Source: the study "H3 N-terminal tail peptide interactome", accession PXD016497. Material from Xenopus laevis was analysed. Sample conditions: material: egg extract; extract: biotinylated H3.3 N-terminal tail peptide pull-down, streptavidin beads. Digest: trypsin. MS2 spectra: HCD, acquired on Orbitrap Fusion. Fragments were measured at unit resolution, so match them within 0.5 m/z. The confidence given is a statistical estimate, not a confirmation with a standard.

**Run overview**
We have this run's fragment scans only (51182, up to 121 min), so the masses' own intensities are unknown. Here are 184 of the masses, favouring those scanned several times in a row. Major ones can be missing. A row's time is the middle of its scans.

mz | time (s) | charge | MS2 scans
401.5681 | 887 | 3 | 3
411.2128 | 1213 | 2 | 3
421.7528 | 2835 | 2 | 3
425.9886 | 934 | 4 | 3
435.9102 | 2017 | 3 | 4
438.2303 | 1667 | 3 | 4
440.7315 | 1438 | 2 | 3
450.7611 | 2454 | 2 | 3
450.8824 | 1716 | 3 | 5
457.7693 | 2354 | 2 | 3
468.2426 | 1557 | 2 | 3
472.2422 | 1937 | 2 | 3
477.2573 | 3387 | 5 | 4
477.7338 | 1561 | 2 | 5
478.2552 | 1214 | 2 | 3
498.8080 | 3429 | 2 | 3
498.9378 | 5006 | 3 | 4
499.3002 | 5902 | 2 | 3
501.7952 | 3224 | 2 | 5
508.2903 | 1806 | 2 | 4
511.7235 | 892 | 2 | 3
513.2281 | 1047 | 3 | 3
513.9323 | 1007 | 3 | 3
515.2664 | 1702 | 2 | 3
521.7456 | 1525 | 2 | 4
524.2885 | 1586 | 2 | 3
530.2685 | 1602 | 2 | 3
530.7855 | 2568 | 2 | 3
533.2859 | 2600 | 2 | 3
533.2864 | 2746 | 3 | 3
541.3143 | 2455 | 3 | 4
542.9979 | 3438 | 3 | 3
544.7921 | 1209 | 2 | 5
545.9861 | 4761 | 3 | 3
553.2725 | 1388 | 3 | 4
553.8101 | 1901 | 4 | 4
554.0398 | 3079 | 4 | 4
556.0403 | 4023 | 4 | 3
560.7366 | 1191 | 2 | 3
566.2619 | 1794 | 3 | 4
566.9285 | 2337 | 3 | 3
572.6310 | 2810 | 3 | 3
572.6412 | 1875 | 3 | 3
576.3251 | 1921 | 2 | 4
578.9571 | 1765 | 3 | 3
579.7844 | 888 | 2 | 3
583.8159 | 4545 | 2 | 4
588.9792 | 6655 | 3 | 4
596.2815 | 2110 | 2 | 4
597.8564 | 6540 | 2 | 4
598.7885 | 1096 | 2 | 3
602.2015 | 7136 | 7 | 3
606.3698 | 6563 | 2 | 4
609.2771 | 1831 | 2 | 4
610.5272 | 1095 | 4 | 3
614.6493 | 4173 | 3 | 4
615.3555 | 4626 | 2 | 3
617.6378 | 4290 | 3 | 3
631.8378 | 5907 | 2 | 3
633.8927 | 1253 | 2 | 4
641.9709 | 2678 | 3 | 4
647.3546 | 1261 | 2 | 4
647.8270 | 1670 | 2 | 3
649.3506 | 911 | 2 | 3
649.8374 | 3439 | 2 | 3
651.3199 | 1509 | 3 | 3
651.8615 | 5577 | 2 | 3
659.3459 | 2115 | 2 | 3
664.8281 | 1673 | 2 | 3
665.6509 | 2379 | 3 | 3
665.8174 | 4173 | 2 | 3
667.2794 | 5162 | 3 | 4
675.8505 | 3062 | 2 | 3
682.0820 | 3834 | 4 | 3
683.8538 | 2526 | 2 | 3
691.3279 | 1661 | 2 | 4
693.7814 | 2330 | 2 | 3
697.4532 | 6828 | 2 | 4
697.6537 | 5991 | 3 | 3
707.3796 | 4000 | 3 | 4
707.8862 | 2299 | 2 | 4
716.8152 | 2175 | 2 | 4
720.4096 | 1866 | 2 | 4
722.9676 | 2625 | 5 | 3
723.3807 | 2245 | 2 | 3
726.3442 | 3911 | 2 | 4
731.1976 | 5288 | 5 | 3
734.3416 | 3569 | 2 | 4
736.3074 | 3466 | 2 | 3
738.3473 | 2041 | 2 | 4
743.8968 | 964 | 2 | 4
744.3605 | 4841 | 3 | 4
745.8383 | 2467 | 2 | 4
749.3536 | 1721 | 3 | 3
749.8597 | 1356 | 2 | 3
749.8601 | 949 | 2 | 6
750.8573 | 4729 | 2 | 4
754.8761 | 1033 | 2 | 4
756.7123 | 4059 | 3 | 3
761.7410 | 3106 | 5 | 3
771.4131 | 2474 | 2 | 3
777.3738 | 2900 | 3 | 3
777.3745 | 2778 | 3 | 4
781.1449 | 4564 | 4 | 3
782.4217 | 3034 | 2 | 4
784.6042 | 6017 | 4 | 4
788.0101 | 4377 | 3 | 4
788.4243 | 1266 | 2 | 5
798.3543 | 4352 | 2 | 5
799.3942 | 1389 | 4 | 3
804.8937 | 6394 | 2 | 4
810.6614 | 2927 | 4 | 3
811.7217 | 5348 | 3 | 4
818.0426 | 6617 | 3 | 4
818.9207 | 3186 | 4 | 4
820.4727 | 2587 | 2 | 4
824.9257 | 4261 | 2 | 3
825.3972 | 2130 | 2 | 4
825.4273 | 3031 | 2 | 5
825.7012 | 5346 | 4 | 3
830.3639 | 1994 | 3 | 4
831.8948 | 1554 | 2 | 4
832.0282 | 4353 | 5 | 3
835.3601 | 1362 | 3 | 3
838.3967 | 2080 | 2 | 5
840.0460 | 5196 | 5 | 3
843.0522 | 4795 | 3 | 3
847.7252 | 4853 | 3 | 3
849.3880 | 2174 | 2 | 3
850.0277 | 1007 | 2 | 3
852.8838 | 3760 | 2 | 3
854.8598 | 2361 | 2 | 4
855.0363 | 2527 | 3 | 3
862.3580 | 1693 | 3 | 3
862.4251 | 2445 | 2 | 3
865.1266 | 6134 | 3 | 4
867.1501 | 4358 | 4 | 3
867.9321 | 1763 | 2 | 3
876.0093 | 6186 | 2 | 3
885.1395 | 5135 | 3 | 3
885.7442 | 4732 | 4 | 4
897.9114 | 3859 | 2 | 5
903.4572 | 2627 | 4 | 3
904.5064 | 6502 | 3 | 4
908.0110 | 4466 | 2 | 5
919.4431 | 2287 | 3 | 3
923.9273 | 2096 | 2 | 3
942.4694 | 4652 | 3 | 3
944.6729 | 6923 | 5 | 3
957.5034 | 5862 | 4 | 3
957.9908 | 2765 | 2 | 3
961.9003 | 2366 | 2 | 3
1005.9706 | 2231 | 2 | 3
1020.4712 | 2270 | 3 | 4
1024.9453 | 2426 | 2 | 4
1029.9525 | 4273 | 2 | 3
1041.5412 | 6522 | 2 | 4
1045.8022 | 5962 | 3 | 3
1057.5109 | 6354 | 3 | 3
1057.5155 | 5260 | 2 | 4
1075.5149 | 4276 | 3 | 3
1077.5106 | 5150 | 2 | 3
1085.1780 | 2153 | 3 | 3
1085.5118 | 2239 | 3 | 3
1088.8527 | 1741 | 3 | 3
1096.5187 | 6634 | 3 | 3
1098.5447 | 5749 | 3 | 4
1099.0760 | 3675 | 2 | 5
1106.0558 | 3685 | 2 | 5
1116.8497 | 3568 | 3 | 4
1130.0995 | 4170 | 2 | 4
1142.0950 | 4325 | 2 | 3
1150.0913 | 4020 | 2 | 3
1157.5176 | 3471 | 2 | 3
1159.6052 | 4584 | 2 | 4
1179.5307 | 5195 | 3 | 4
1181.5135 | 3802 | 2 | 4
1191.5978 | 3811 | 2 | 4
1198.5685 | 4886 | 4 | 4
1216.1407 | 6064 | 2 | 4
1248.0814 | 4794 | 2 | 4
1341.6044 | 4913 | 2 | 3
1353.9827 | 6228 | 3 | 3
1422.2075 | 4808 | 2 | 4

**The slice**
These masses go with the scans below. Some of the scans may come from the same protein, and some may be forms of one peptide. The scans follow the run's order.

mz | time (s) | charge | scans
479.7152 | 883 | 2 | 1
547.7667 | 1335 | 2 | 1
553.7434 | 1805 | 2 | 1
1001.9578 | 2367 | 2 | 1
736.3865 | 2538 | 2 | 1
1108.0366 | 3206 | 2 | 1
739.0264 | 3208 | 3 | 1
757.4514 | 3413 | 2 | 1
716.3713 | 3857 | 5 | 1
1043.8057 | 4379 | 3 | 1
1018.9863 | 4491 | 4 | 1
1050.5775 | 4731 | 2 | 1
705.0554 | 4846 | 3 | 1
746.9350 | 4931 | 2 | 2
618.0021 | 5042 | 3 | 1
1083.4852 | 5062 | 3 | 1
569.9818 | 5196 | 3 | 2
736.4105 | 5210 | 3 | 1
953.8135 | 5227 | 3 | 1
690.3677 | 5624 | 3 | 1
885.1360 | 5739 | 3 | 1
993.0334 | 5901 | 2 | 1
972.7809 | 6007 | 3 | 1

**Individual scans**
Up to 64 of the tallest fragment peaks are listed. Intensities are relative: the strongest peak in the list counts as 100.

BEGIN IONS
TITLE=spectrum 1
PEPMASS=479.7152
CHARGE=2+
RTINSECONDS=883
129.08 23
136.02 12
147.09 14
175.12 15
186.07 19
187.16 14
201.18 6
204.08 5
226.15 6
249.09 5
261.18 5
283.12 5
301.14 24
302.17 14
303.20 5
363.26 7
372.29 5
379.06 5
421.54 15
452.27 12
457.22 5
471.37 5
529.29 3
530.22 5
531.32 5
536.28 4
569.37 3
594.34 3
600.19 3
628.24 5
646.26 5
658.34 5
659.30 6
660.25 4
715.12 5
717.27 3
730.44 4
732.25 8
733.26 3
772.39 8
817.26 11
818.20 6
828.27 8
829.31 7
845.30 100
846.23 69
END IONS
Marked peaks: 175.12 -> y1, 529.29 -> y4, 658.34 -> y5, 772.39 -> y6, 301.14 -> b3, 283.12 -> b3-H2O, 530.22 -> a5, 659.30 -> a6
ID: EGNEQEPR 90%
From: Rhotekin-2 (XELAEV_18034479mg, A0A974CE97)

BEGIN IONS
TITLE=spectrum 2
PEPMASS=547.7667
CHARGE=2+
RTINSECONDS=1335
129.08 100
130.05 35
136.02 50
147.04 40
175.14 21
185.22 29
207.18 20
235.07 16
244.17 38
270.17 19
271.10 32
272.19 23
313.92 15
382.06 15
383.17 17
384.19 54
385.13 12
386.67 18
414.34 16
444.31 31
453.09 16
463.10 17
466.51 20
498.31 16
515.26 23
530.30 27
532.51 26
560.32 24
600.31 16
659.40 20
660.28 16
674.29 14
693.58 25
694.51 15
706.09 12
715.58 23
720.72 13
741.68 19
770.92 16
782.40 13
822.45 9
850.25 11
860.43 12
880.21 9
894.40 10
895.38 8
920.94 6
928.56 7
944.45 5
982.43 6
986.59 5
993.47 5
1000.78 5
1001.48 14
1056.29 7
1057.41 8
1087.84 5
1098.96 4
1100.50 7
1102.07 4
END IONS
Marked peaks: none
ID: unknown

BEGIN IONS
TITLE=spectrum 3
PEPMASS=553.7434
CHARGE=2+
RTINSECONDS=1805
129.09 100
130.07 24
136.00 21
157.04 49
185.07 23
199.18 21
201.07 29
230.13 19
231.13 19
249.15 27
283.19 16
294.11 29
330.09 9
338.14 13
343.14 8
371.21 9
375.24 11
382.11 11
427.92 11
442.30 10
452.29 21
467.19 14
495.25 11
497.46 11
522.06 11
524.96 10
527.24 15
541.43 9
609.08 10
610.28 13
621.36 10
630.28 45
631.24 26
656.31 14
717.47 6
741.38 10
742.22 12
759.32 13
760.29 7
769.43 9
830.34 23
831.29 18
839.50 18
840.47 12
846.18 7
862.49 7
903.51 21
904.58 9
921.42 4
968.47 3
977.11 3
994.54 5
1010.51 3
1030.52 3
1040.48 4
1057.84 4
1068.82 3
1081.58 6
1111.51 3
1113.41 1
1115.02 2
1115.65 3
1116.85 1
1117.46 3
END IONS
Marked peaks: 338.14 -> y2, 467.19 -> y3, 630.28 -> y4, 759.32 -> y5, 830.34 -> y6, 157.04 -> y1-H2O, 330.09 -> b3-H2O, 249.15 -> a2, 136.00 -> imm Y, 760.29 -> y5 iso1
ID: EFAEYEYR 99%
From: Protein LSM14 homolog A-B (lsm14a-b, Q8AVJ2)

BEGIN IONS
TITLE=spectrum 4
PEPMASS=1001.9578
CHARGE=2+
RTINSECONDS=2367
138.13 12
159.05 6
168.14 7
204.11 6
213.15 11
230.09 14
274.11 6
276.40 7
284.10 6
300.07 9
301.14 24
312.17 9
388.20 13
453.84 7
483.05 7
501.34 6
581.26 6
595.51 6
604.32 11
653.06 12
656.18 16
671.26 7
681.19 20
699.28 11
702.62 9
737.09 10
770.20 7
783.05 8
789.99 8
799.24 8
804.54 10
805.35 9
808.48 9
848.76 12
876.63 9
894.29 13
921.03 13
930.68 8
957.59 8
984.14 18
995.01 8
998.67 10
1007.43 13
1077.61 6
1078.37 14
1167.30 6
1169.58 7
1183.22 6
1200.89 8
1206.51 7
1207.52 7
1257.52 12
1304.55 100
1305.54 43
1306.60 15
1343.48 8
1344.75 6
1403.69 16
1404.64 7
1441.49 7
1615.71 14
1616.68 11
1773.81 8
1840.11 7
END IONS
Marked peaks: 604.32 -> y5, 805.35 -> y7, 1007.43 -> y9, 1078.37 -> y10, 1304.55 -> y12, 653.06 -> y12++, 1403.69 -> y13, 702.62 -> y13++, 1615.71 -> y15, 808.48 -> y15++, 1773.81 -> y17, 230.09 -> b2, 301.14 -> b3, 388.20 -> b4, 699.28 -> b7, 213.15 -> b2-NH3, 284.10 -> b3-NH3, 681.19 -> b7-H2O, 671.26 -> a7, 1257.52 -> a13, 1305.54 -> y12 iso1, 1404.64 -> y13 iso1, 1616.68 -> y15 iso1
ID: TQASPDVPEASDSNPANFR 99%
From: Cat eye syndrome critical region protein 2 isoform X1 (LOC108704345, A0A8J1MK38)

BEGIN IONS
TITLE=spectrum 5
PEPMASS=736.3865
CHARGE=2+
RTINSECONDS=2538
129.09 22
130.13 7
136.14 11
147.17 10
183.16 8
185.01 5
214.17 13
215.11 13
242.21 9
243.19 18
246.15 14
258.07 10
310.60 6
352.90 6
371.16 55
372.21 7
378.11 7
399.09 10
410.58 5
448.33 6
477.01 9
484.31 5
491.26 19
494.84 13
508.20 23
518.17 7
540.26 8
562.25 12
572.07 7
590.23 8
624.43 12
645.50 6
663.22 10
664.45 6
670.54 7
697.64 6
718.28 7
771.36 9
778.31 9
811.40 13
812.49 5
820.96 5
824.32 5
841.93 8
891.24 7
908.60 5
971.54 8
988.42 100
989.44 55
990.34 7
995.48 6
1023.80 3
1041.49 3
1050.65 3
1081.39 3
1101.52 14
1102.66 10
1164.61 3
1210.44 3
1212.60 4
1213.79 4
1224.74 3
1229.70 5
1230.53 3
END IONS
Marked peaks: 147.17 -> y1, 448.33 -> y4, 562.25 -> y5, 663.22 -> y6, 778.31 -> y7, 988.42 -> y9, 494.84 -> y9++, 1101.52 -> y10, 1229.70 -> y11, 243.19 -> b2, 371.16 -> b3, 484.31 -> b4, 129.09 -> y1-H2O, 1212.60 -> y11-NH3, 215.11 -> a2, 372.21 -> b3 iso1, 989.44 -> y9 iso1, 1102.66 -> y10 iso1, 1230.53 -> y11 iso1
ID: LEQLPLDTNTEAK 99%
From: protein timeless homolog isoform X1 (timeless.S, A0A1L8H9R2)

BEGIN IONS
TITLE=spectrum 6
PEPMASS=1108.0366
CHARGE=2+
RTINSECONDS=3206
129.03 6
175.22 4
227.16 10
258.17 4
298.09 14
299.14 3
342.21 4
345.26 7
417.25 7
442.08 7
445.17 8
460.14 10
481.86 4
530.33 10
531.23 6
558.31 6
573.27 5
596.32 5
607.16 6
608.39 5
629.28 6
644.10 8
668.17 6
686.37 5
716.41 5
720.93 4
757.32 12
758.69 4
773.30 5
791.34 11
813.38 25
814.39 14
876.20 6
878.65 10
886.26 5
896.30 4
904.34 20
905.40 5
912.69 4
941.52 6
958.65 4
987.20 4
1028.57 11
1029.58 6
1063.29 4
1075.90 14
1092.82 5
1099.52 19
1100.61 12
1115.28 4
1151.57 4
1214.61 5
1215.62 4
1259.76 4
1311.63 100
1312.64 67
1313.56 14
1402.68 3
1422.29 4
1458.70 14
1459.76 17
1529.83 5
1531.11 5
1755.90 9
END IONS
Marked peaks: 175.22 -> y1, 530.33 -> y5, 629.28 -> y6, 716.41 -> y7, 813.38 -> y8, 941.52 -> y9, 1028.57 -> y10, 1099.52 -> y11, 1214.61 -> y12, 1311.63 -> y13, 1458.70 -> y14, 1529.83 -> y15, 1755.90 -> y17, 878.65 -> y17++, 258.17 -> b3, 460.14 -> b5, 686.37 -> b7, 757.32 -> b8, 904.34 -> b9, 1402.68 -> b14, 720.93 -> y14-H2O++, 442.08 -> b5-H2O, 668.17 -> b7-H2O, 886.26 -> b9-H2O, 814.39 -> y8 iso1, 905.40 -> b9 iso1, 1029.58 -> y10 iso1, 1100.61 -> y11 iso1, 1215.62 -> y12 iso1, 1312.64 -> y13 iso1
ID: IGSSDPEAFPDASQPSVGQVAR 99%
From: (E3-independent) E2 ubiquitin-conjugating enzyme (LOC108701130, A0A8J1LUY0)

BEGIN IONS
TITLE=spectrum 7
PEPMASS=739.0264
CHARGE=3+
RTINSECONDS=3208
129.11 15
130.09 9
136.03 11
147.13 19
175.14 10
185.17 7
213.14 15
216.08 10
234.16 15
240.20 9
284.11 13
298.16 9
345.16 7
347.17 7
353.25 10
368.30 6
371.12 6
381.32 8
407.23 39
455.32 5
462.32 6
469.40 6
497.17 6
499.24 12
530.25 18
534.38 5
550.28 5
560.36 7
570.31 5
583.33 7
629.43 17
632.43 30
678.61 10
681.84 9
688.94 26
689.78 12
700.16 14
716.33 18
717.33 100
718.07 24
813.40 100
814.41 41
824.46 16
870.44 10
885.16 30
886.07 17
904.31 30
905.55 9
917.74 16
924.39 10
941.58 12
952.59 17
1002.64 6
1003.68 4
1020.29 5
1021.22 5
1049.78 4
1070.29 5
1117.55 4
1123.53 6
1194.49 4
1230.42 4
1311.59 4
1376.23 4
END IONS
Same neutral mass as scan 6, in a different charge state and at about the same time. Recurring here: that scan's b9, y1, y5, y6, y7, y8, y9 and y13.
Marked peaks: 175.14 -> y1, 530.25 -> y5, 629.43 -> y6, 716.33 -> y7, 813.40 -> y8, 407.23 -> y8++, 941.58 -> y9, 1311.59 -> y13, 904.31 -> b9, 455.32 -> y4-H2O, 924.39 -> y9-NH3, 814.41 -> y8 iso1
ID: IGSSDPEAFPDASQPSVGQVAR 90%
From: (E3-independent) E2 ubiquitin-conjugating enzyme (LOC108701130, A0A8J1LUY0)

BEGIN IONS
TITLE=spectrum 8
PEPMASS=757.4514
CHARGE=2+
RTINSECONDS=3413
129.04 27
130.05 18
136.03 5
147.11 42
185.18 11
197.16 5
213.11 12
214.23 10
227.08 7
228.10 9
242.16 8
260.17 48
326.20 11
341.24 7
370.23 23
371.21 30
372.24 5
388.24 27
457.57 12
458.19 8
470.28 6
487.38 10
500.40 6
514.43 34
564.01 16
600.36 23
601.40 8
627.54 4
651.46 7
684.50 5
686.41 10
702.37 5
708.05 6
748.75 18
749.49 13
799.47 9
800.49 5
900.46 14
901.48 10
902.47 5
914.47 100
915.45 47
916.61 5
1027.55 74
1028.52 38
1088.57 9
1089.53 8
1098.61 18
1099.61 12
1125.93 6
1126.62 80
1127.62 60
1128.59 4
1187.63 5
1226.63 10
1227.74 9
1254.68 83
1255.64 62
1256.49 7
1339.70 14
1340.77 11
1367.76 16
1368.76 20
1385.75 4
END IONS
Marked peaks: 147.11 -> y1, 260.17 -> y2, 914.47 -> y8, 600.36 -> b5, 1254.68 -> b11, 1367.76 -> b12, 684.50 -> b12++, 129.04 -> y1-H2O, 242.16 -> y2-H2O, 213.11 -> b2-NH3, 341.24 -> b3-NH3, 487.38 -> y4 or b4, 514.43 -> y9++ or b9++, 1027.55 -> y9 or b9, 748.75 -> parent-H2O++, 601.40 -> b5 iso1, 915.45 -> y8 iso1, 1255.64 -> b11 iso1
ID: TQKELLEKGNIIK 90%
From: Breast cancer anti-estrogen resistance protein 1 (bcar1.L, A0A8J1MTI7)

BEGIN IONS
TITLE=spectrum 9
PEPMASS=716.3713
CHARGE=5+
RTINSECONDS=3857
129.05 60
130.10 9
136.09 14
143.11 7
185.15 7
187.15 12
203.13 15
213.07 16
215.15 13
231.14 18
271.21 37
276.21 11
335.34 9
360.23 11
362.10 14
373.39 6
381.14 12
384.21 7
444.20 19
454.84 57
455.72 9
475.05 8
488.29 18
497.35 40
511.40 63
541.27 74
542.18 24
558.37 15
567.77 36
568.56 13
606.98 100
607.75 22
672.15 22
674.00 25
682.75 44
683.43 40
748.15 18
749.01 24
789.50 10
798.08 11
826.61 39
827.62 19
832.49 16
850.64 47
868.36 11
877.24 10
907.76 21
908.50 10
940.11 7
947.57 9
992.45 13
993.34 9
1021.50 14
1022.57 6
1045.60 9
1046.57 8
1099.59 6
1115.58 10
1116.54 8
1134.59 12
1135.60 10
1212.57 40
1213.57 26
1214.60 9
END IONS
Marked peaks: 276.21 -> y2, 444.20 -> y4, 541.27 -> y5, 271.21 -> y5++, 335.34 -> y6++, 832.49 -> y7, 947.57 -> y8, 1115.58 -> y10, 558.37 -> y10++, 1212.57 -> y11, 606.98 -> y11++, 850.64 -> y15++, 907.76 -> y16++, 992.45 -> y18++, 908.50 -> b7, 454.84 -> b7++, 1021.50 -> b8, 511.40 -> b8++, 1134.59 -> b9, 567.77 -> b9++, 682.75 -> b11++, 798.08 -> b13++, 826.61 -> b14++, 940.11 -> b16++, 215.15 -> a2, 136.09 -> imm Y, 542.18 -> y5 iso1, 1022.57 -> b8 iso1, 1135.60 -> b9 iso1, 1213.57 -> y11 iso1
ID: LEEERHNLITEMVGLNPDFKPPADYKPPATR 99%
From: Branchpoint-bridging protein (XELAEV_18024162mg, A0A974CX82)

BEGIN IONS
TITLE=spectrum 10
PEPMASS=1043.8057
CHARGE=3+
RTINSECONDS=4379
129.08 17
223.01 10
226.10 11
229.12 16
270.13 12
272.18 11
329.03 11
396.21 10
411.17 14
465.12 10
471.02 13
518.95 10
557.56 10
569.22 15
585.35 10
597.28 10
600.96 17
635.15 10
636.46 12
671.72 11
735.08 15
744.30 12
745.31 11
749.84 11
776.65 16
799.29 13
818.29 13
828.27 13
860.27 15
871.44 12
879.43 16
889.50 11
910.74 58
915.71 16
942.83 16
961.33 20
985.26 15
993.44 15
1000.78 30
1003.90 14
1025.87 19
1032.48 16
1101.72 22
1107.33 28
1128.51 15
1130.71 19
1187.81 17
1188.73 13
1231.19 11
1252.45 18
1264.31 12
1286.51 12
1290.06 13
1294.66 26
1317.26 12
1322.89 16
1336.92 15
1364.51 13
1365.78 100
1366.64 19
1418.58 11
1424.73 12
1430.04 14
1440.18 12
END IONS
Marked peaks: 569.22 -> y5, 828.27 -> y7, 879.43 -> y15++, 1130.71 -> y19++, 1252.45 -> y21++, 1317.26 -> y22++, 1365.78 -> y23++, 910.74 -> y23+++, 1430.04 -> y25++, 272.18 -> b3, 329.03 -> b4, 1128.51 -> b11
ID: AAEGAPEEDEEMIESIENLEDMKGHTVR 90%
From: DNA replication licensing factor mcm2 (mcm2, P55861)

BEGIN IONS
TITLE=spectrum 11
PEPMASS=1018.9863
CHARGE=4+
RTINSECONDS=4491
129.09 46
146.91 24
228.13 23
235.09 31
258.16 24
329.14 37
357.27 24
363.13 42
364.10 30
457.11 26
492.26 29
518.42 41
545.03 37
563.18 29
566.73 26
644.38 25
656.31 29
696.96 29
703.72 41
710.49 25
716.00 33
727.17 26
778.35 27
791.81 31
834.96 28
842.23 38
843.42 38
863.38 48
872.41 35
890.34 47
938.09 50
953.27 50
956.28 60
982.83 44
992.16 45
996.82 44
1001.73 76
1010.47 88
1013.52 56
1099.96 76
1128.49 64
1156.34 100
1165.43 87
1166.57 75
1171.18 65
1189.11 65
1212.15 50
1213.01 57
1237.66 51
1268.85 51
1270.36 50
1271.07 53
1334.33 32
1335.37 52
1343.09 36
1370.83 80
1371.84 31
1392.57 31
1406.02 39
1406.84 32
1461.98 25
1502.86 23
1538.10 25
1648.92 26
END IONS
Marked peaks: 146.91 -> y1, 956.28 -> y20++, 1156.34 -> y24++, 1213.01 -> y25++, 1270.36 -> y26++, 1406.02 -> y29++, 235.09 -> b2, 363.13 -> b3, 492.26 -> b4, 563.18 -> b5, 778.35 -> b7, 1648.92 -> b15, 129.09 -> y1-H2O, 727.17 -> y23-H2O+++, 890.34 -> y10 or y27+++, 1237.66 -> b36+++ or y37+++
ID: SFQEAQSELNQAAEDLNQSAGEVVHASRGQSGELAAASGK isolated at M+1 40% or SFQEAQSELNQAAEDLNQSAGEVVHASRGQ(+0.98)SGELAAASGK 35%
From: Talin-2 isoform X1 (LOC108711290, A0A8J1MMB4), if the peptide is right

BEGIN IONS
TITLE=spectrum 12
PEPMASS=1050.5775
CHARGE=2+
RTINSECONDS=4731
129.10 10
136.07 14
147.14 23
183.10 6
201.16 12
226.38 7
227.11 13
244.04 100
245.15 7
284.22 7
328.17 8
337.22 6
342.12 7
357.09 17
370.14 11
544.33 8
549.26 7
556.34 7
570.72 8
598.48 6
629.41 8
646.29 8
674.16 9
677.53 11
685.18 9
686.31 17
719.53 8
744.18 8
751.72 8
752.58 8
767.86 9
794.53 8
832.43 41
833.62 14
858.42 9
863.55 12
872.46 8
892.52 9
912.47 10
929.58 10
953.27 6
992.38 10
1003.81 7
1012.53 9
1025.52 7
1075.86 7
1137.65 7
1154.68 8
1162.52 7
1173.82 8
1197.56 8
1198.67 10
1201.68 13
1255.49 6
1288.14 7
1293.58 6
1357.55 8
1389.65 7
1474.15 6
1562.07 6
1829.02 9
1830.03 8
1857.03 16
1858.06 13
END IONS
Marked peaks: 147.14 -> y1, 244.04 -> y2, 357.09 -> y3, 598.48 -> y5, 342.12 -> b3, 556.34 -> b5, 719.53 -> b6, 832.43 -> b7, 929.58 -> b8, 1201.68 -> b11, 1389.65 -> b13, 872.46 -> b16++, 1857.03 -> b17, 129.10 -> y1-H2O, 227.11 -> y2-NH3, 794.53 -> y7-H2O, 1154.68 -> y11-NH3, 912.47 -> b8-NH3, 1829.02 -> a17, 136.07 -> imm Y, 833.62 -> b7 iso1, 1858.06 -> b17 iso1
ID: ARNITYLPSGQSTLLQLPQ 99%
From: Prohibitin (phb1.S, A0A974H0G9)

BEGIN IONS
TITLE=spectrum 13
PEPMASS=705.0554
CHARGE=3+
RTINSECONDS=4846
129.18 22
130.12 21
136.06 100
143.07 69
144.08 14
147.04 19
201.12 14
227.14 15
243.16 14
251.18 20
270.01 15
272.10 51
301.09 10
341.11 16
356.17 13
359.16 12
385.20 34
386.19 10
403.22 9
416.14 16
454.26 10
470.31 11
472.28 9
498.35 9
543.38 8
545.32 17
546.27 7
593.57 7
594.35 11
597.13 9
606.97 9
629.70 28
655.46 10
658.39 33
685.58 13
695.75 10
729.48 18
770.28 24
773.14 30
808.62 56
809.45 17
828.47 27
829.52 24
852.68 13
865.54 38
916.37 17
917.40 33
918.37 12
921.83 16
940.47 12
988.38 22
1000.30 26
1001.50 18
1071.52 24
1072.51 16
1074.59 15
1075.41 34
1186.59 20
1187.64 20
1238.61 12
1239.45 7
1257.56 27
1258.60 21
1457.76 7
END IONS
Marked peaks: 147.04 -> y1, 416.14 -> y3, 545.32 -> y4, 658.39 -> y5, 828.47 -> y7, 472.28 -> y8++, 1071.52 -> y10, 1186.59 -> y11, 593.57 -> y11++, 1257.56 -> y12, 629.70 -> y12++, 1457.76 -> y14, 729.48 -> y14++, 773.14 -> y15++, 808.62 -> y16++, 921.83 -> y18++, 143.07 -> b2, 272.10 -> b3, 385.20 -> b4, 498.35 -> b5, 386.19 -> b4 iso1, 546.27 -> y4 iso1, 1072.51 -> y10 iso1, 1258.60 -> y12 iso1
ID: AAELIASSLADAGDGLIELRK 99%
From: a variant or close relative of Prohibitin (phb1.S, A0A974H0G9)

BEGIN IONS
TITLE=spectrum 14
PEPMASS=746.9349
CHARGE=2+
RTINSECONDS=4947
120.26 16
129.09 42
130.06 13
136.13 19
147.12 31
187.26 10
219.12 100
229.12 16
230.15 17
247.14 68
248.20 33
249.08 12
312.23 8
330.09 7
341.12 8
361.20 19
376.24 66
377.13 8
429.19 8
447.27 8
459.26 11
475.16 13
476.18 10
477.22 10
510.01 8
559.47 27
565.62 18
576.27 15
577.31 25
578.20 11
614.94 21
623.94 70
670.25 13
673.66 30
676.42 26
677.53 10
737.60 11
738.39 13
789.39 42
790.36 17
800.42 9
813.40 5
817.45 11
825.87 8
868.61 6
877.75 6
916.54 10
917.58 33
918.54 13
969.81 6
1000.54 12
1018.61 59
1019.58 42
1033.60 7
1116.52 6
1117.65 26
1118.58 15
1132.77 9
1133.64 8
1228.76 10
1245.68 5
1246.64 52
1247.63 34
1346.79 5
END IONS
Marked peaks: 147.12 -> y1, 248.20 -> y2, 376.24 -> y3, 576.27 -> y10++, 229.12 -> b2, 1018.61 -> b9, 1117.65 -> b10, 1245.68 -> b11, 1346.79 -> b12, 129.09 -> y1-H2O, 230.15 -> y2-H2O, 1000.54 -> b9-H2O, 1228.76 -> b11-NH3, 477.22 -> a4, 136.13 -> imm Y, 377.13 -> y3 iso1, 1019.58 -> b9 iso1, 1118.58 -> b10 iso1
ID: DLLYTDIALVKTK 85%
From: MHC class II transactivator isoform X2 (ciita.S, A0A8J1LYD4)

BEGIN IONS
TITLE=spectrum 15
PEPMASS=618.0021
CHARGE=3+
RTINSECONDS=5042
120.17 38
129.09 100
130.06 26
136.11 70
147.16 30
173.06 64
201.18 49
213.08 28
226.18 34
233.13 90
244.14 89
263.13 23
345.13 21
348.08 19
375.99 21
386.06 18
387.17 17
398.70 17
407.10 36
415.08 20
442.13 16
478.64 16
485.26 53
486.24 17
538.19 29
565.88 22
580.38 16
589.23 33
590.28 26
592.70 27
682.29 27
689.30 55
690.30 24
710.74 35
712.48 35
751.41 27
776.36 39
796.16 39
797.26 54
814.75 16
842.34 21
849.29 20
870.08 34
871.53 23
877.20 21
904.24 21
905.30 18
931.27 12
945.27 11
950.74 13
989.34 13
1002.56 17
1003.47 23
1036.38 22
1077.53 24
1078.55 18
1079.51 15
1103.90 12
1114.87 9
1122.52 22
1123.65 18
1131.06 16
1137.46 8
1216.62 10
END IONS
Marked peaks: 147.16 -> y1, 244.14 -> y2, 407.10 -> y3, 538.19 -> y4, 849.29 -> y7, 1077.53 -> y9, 870.08 -> y15++, 580.38 -> y15+++, 904.24 -> b8, 1003.47 -> b9, 129.09 -> y1-H2O, 226.18 -> y2-H2O, 233.13 -> a2, 348.08 -> a3, 375.99 -> b3 or y6++, 796.16 -> y14++ or b14-H2O++, 120.17 -> imm F, 136.11 -> imm Y, 1078.55 -> y9 iso1
ID: IFDEAAKEVVLVMYPK 99%
From: DNA replication licensing factor mcm2 (mcm2, P55861)

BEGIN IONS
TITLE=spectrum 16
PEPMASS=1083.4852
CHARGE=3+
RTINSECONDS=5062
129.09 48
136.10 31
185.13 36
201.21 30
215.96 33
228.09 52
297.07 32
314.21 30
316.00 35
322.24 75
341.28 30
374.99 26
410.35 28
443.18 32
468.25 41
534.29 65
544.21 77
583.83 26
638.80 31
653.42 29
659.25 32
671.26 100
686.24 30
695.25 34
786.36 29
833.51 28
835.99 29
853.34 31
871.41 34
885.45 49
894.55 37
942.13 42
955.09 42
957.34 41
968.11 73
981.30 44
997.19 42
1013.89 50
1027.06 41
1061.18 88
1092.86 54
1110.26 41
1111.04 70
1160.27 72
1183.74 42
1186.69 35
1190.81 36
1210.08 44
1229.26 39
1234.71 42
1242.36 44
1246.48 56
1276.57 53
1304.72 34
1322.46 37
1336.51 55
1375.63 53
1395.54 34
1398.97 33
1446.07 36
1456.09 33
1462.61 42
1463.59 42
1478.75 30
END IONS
Marked peaks: 322.24 -> y2, 534.29 -> y4, 671.26 -> y5, 786.36 -> y6, 885.45 -> y7, 1276.57 -> y10, 638.80 -> y10++, 1375.63 -> y11, 1462.61 -> y12, 968.11 -> y16++, 1061.18 -> y18++, 1160.27 -> y20++, 228.09 -> b2, 443.18 -> b4, 653.42 -> y5-H2O, 136.10 -> imm Y, 1463.59 -> y12 iso1
ID: LNSQGDDAEVVGEEEDVSVYDIVDHPDFR 99%
From: a variant or close relative of (E3-independent) E2 ubiquitin-conjugating enzyme (LOC108701130, A0A8J1LUY0)

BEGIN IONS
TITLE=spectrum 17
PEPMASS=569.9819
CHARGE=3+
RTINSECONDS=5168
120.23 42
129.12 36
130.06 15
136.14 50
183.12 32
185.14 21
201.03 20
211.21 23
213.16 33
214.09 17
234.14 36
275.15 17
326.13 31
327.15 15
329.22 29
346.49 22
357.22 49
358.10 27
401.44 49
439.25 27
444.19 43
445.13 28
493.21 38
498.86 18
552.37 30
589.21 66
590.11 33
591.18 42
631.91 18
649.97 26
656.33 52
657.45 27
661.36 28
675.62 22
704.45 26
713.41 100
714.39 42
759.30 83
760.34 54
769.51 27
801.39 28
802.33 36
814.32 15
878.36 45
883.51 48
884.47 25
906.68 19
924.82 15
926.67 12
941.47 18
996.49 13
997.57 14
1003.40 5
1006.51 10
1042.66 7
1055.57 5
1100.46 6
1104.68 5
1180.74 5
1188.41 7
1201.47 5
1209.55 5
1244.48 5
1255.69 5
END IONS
Marked peaks: 234.14 -> y2, 444.19 -> y4, 591.18 -> y5, 704.45 -> y6, 801.39 -> y7, 401.44 -> y7++, 589.21 -> b5, 759.30 -> b7, 1003.40 -> b9, 329.22 -> y3-H2O, 493.21 -> b9-H2O++, 129.12 -> a1 or y1-H2O, 136.14 -> imm Y, 590.11 -> b5 iso1
ID: RGYPDIGFPLFPLSK isolated at M+1 99%
From: (E3-independent) E2 ubiquitin-conjugating enzyme (LOC108701130, A0A8J1LUY0)

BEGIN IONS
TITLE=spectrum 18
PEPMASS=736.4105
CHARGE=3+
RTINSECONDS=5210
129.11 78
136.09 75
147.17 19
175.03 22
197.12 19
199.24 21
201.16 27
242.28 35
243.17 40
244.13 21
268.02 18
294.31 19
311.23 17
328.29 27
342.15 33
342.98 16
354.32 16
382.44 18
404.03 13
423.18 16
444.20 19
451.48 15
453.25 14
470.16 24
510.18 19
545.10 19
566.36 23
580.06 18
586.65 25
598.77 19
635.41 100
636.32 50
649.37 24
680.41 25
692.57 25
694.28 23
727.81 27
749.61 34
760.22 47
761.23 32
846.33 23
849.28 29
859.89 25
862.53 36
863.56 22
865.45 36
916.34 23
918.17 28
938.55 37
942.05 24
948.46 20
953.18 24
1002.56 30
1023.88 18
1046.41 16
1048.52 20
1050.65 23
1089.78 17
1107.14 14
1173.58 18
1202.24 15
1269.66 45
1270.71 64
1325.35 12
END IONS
Marked peaks: 175.03 -> y1, 1002.56 -> y10, 1269.66 -> y13, 635.41 -> y13++, 749.61 -> y15++, 862.53 -> y17++, 129.11 -> b2, 243.17 -> b3, 938.55 -> b9, 342.15 -> y3-H2O
ID: GANIQLLDLPGIIEGASQGKGR 90%
From: Developmentally-regulated GTP-binding protein 2 (drg2.S, Q76FS4)

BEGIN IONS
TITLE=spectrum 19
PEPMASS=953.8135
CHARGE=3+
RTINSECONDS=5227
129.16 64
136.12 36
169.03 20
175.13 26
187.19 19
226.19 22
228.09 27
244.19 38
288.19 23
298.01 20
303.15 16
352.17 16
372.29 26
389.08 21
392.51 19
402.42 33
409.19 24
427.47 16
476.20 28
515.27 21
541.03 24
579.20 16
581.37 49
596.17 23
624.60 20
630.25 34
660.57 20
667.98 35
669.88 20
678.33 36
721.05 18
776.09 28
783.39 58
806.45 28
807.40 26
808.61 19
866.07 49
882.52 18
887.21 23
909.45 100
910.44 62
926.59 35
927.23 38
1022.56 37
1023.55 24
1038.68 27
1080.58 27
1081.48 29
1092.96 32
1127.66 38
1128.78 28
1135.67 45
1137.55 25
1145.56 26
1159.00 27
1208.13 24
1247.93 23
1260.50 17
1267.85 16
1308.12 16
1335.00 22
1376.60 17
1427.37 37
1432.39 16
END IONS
Marked peaks: 175.13 -> y1, 288.19 -> y2, 402.42 -> y3, 515.27 -> y4, 678.33 -> y5, 806.45 -> y6, 909.45 -> y7, 1022.56 -> y8, 1135.67 -> y9, 352.17 -> b3, 226.19 -> b4++, 783.39 -> b8, 392.51 -> b8++, 476.20 -> b10++, 1080.58 -> b11, 541.03 -> b11++, 660.57 -> b14-H2O++, 187.19 -> a2, 136.12 -> imm Y, 910.44 -> y7 iso1, 1023.55 -> y8 iso1
ID: TLHVSSASPAEVSADGSQLLCQYINLR 99%
From: a variant or close relative of Isoleucine--tRNA ligase, cytoplasmic (iars1.S, Q6P284)

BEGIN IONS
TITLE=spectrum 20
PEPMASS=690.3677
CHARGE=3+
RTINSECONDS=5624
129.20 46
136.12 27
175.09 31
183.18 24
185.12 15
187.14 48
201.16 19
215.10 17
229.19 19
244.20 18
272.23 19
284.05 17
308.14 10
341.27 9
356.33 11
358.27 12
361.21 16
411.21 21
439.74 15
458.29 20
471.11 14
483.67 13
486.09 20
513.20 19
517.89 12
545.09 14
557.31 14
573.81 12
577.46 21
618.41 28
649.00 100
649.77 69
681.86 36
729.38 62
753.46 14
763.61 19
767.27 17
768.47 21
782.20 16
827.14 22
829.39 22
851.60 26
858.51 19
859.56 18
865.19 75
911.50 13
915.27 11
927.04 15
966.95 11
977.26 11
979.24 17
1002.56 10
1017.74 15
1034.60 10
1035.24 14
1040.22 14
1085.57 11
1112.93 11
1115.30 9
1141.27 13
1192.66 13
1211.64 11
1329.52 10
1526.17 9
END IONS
Marked peaks: 175.09 -> y1, 272.23 -> y2, 201.16 -> y3++, 458.29 -> y4, 729.38 -> y7, 215.10 -> b2, 557.31 -> b12++, 187.14 -> a2
ID: TLAGAVSDLLTAVQPSSGEPR 90%
From: Talin-2 isoform X1 (LOC108711290, A0A8J1MMB4)

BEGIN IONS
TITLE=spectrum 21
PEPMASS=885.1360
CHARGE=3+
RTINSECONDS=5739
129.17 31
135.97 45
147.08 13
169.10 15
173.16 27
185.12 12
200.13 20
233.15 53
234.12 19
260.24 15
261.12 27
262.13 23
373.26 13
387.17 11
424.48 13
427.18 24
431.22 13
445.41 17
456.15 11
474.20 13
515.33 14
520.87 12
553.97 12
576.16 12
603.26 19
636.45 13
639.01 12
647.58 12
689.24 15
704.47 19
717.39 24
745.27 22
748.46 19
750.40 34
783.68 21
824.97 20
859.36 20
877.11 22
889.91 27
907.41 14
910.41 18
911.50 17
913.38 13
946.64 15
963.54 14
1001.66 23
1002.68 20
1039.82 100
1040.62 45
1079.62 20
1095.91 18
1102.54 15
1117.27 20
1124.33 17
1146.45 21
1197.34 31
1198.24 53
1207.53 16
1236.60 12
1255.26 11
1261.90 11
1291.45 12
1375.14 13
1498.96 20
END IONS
Marked peaks: 147.08 -> y1, 260.24 -> y2, 373.26 -> y3, 603.26 -> y5, 704.47 -> y6, 1001.66 -> y9, 1498.96 -> y13, 750.40 -> y13++, 946.64 -> y16++, 1039.82 -> y18++, 1197.34 -> y21++, 261.12 -> b2, 129.17 -> y1-H2O, 1261.90 -> y22-H2O++, 233.15 -> a2, 135.97 -> imm Y
ID: IFTTIGEDYDERVLPSITTEILK 99%
From: a variant or close relative of Prohibitin (phb1.S, A0A974H0G9)

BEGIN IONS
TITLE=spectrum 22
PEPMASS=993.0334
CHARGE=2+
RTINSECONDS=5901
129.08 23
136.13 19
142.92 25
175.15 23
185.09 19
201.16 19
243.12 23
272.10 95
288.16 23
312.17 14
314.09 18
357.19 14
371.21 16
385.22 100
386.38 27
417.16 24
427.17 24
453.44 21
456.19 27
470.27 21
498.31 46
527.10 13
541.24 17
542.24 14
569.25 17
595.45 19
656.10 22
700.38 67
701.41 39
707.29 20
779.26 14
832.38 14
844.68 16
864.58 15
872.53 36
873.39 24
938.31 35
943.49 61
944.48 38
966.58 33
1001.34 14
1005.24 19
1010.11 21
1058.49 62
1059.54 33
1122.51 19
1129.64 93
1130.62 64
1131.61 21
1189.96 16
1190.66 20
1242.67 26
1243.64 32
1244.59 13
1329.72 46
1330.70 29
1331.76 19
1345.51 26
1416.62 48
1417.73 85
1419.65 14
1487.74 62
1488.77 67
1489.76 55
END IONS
Against scan 13, this peptide measures about 128.09 Da lighter. Shared peaks include that scan's b2, b3, b4 and b5. Shifted by that mass: scan 13's y3 to 288.16 (y2 here), y4 to 417.16 (y3 here), y7 to 700.38 (y6 here), y10 to 943.49 (y9 here), y11 to 1058.49 (y10 here).
Marked peaks: 175.15 -> y1, 288.16 -> y2, 417.16 -> y3, 700.38 -> y6, 872.53 -> y8, 943.49 -> y9, 1058.49 -> y10, 1129.64 -> y11, 1242.67 -> y12, 1329.72 -> y13, 1416.62 -> y14, 1487.74 -> y15, 142.92 -> b2, 272.10 -> b3, 385.22 -> b4, 498.31 -> b5, 569.25 -> b6, 357.19 -> a4, 470.27 -> a5, 541.24 -> a6, 386.38 -> b4 iso1, 701.41 -> y6 iso1, 873.39 -> y8 iso1, 944.48 -> y9 iso1, 1059.54 -> y10 iso1, 1130.62 -> y11 iso1, 1330.70 -> y13 iso1, 1488.77 -> y15 iso1
ID: AAELIASSLADAGDGLIELR 99%
From: a variant or close relative of Prohibitin (phb1.S, A0A974H0G9)

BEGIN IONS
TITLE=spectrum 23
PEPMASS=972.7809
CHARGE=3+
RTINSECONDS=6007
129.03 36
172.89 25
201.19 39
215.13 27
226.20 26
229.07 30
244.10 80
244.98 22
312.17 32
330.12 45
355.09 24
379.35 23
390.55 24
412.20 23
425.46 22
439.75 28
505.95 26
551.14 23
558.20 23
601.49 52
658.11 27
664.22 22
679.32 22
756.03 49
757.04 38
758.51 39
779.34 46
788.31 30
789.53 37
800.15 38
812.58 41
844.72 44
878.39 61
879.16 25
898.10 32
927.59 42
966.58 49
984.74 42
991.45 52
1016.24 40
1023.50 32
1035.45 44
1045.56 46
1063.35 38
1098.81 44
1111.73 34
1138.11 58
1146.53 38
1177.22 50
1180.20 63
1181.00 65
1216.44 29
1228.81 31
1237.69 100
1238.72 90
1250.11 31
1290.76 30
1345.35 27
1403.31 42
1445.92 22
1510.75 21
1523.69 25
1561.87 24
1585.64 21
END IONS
Marked peaks: 244.10 -> y2, 1510.75 -> y13, 756.03 -> y13++, 1063.35 -> y18++, 1180.20 -> y20++, 1237.69 -> y21++, 229.07 -> b2, 330.12 -> b3, 558.20 -> b5, 129.03 -> y1-H2O, 226.20 -> y2-H2O, 355.09 -> y3-H2O, 201.19 -> a2
ID: LDTLDSFESIREPMDCLDTFTNEPK 90%
From: C3H1-type domain-containing protein (zc3h7b.L, A0A974D733)

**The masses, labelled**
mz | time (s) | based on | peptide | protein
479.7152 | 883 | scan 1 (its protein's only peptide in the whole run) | EGNEQEPR | Rhotekin-2 (A0A974CE97) (rests on one peptide)
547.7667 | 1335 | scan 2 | unknown | -
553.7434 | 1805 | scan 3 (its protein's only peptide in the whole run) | EFAEYEYR | lsm14a-b (rests on one peptide)
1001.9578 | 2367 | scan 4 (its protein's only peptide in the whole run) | TQASPDVPEASDSNPANFR | Cat eye syndrome critical region protein 2 isoform X1 (A0A8J1MK38) (rests on one peptide)
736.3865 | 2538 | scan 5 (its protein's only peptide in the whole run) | LEQLPLDTNTEAK | timeless.S (rests on one peptide)
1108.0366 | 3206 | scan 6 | IGSSDPEAFPDASQPSVGQVAR | (E3-independent) E2 ubiquitin-conjugating enzyme (A0A8J1LUY0)
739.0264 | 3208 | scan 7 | IGSSDPEAFPDASQPSVGQVAR | (E3-independent) E2 ubiquitin-conjugating enzyme (A0A8J1LUY0)
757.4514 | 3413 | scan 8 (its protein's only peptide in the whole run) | TQKELLEKGNIIK | bcar1.L (rests on one peptide)
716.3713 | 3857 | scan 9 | LEEERHNLITEMVGLNPDFKPPADYKPPATR | Branchpoint-bridging protein (A0A974CX82)
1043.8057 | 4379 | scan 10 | AAEGAPEEDEEMIESIENLEDMKGHTVR | mcm2
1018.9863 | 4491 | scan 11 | SFQEAQSELNQAAEDLNQSAGEVVHASRGQSGELAAASGK isolated at M+1 (only a guess) | Talin-2 isoform X1 (A0A8J1MMB4), if the peptide is right
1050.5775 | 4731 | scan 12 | ARNITYLPSGQSTLLQLPQ | phb1.S
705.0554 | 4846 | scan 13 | AAELIASSLADAGDGLIELRK | a variant or close relative of phb1.S
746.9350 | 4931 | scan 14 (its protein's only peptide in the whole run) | DLLYTDIALVKTK | ciita.S (rests on one peptide)
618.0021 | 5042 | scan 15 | IFDEAAKEVVLVMYPK | mcm2
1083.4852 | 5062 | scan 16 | LNSQGDDAEVVGEEEDVSVYDIVDHPDFR | a variant or close relative of (E3-independent) E2 ubiquitin-conjugating enzyme (A0A8J1LUY0)
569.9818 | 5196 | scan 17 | RGYPDIGFPLFPLSK isolated at M+1 | (E3-independent) E2 ubiquitin-conjugating enzyme (A0A8J1LUY0)
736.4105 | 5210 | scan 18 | GANIQLLDLPGIIEGASQGKGR | drg2.S
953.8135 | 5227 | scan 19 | TLHVSSASPAEVSADGSQLLCQYINLR | a variant or close relative of iars1.S
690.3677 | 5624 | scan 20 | TLAGAVSDLLTAVQPSSGEPR | Talin-2 isoform X1 (A0A8J1MMB4)
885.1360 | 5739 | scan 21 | IFTTIGEDYDERVLPSITTEILK | a variant or close relative of phb1.S
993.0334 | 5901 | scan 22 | AAELIASSLADAGDGLIELR | a variant or close relative of phb1.S
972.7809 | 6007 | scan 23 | LDTLDSFESIREPMDCLDTFTNEPK | zc3h7b.L

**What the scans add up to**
- Scans 6, 7, 16 and 17: 3 peptides of (E3-independent) E2 ubiquitin-conjugating enzyme (LOC108701130, A0A8J1LUY0) or of its close relatives.
- Scans 10 and 15: 2 peptides of DNA replication licensing factor mcm2 (mcm2, P55861). These scans cover residues 141-168 and 243-258 of its 886 residues.
- Scans 12, 13, 21 and 22: 4 peptides of Prohibitin (phb1.S, A0A974H0G9) or of its close relatives.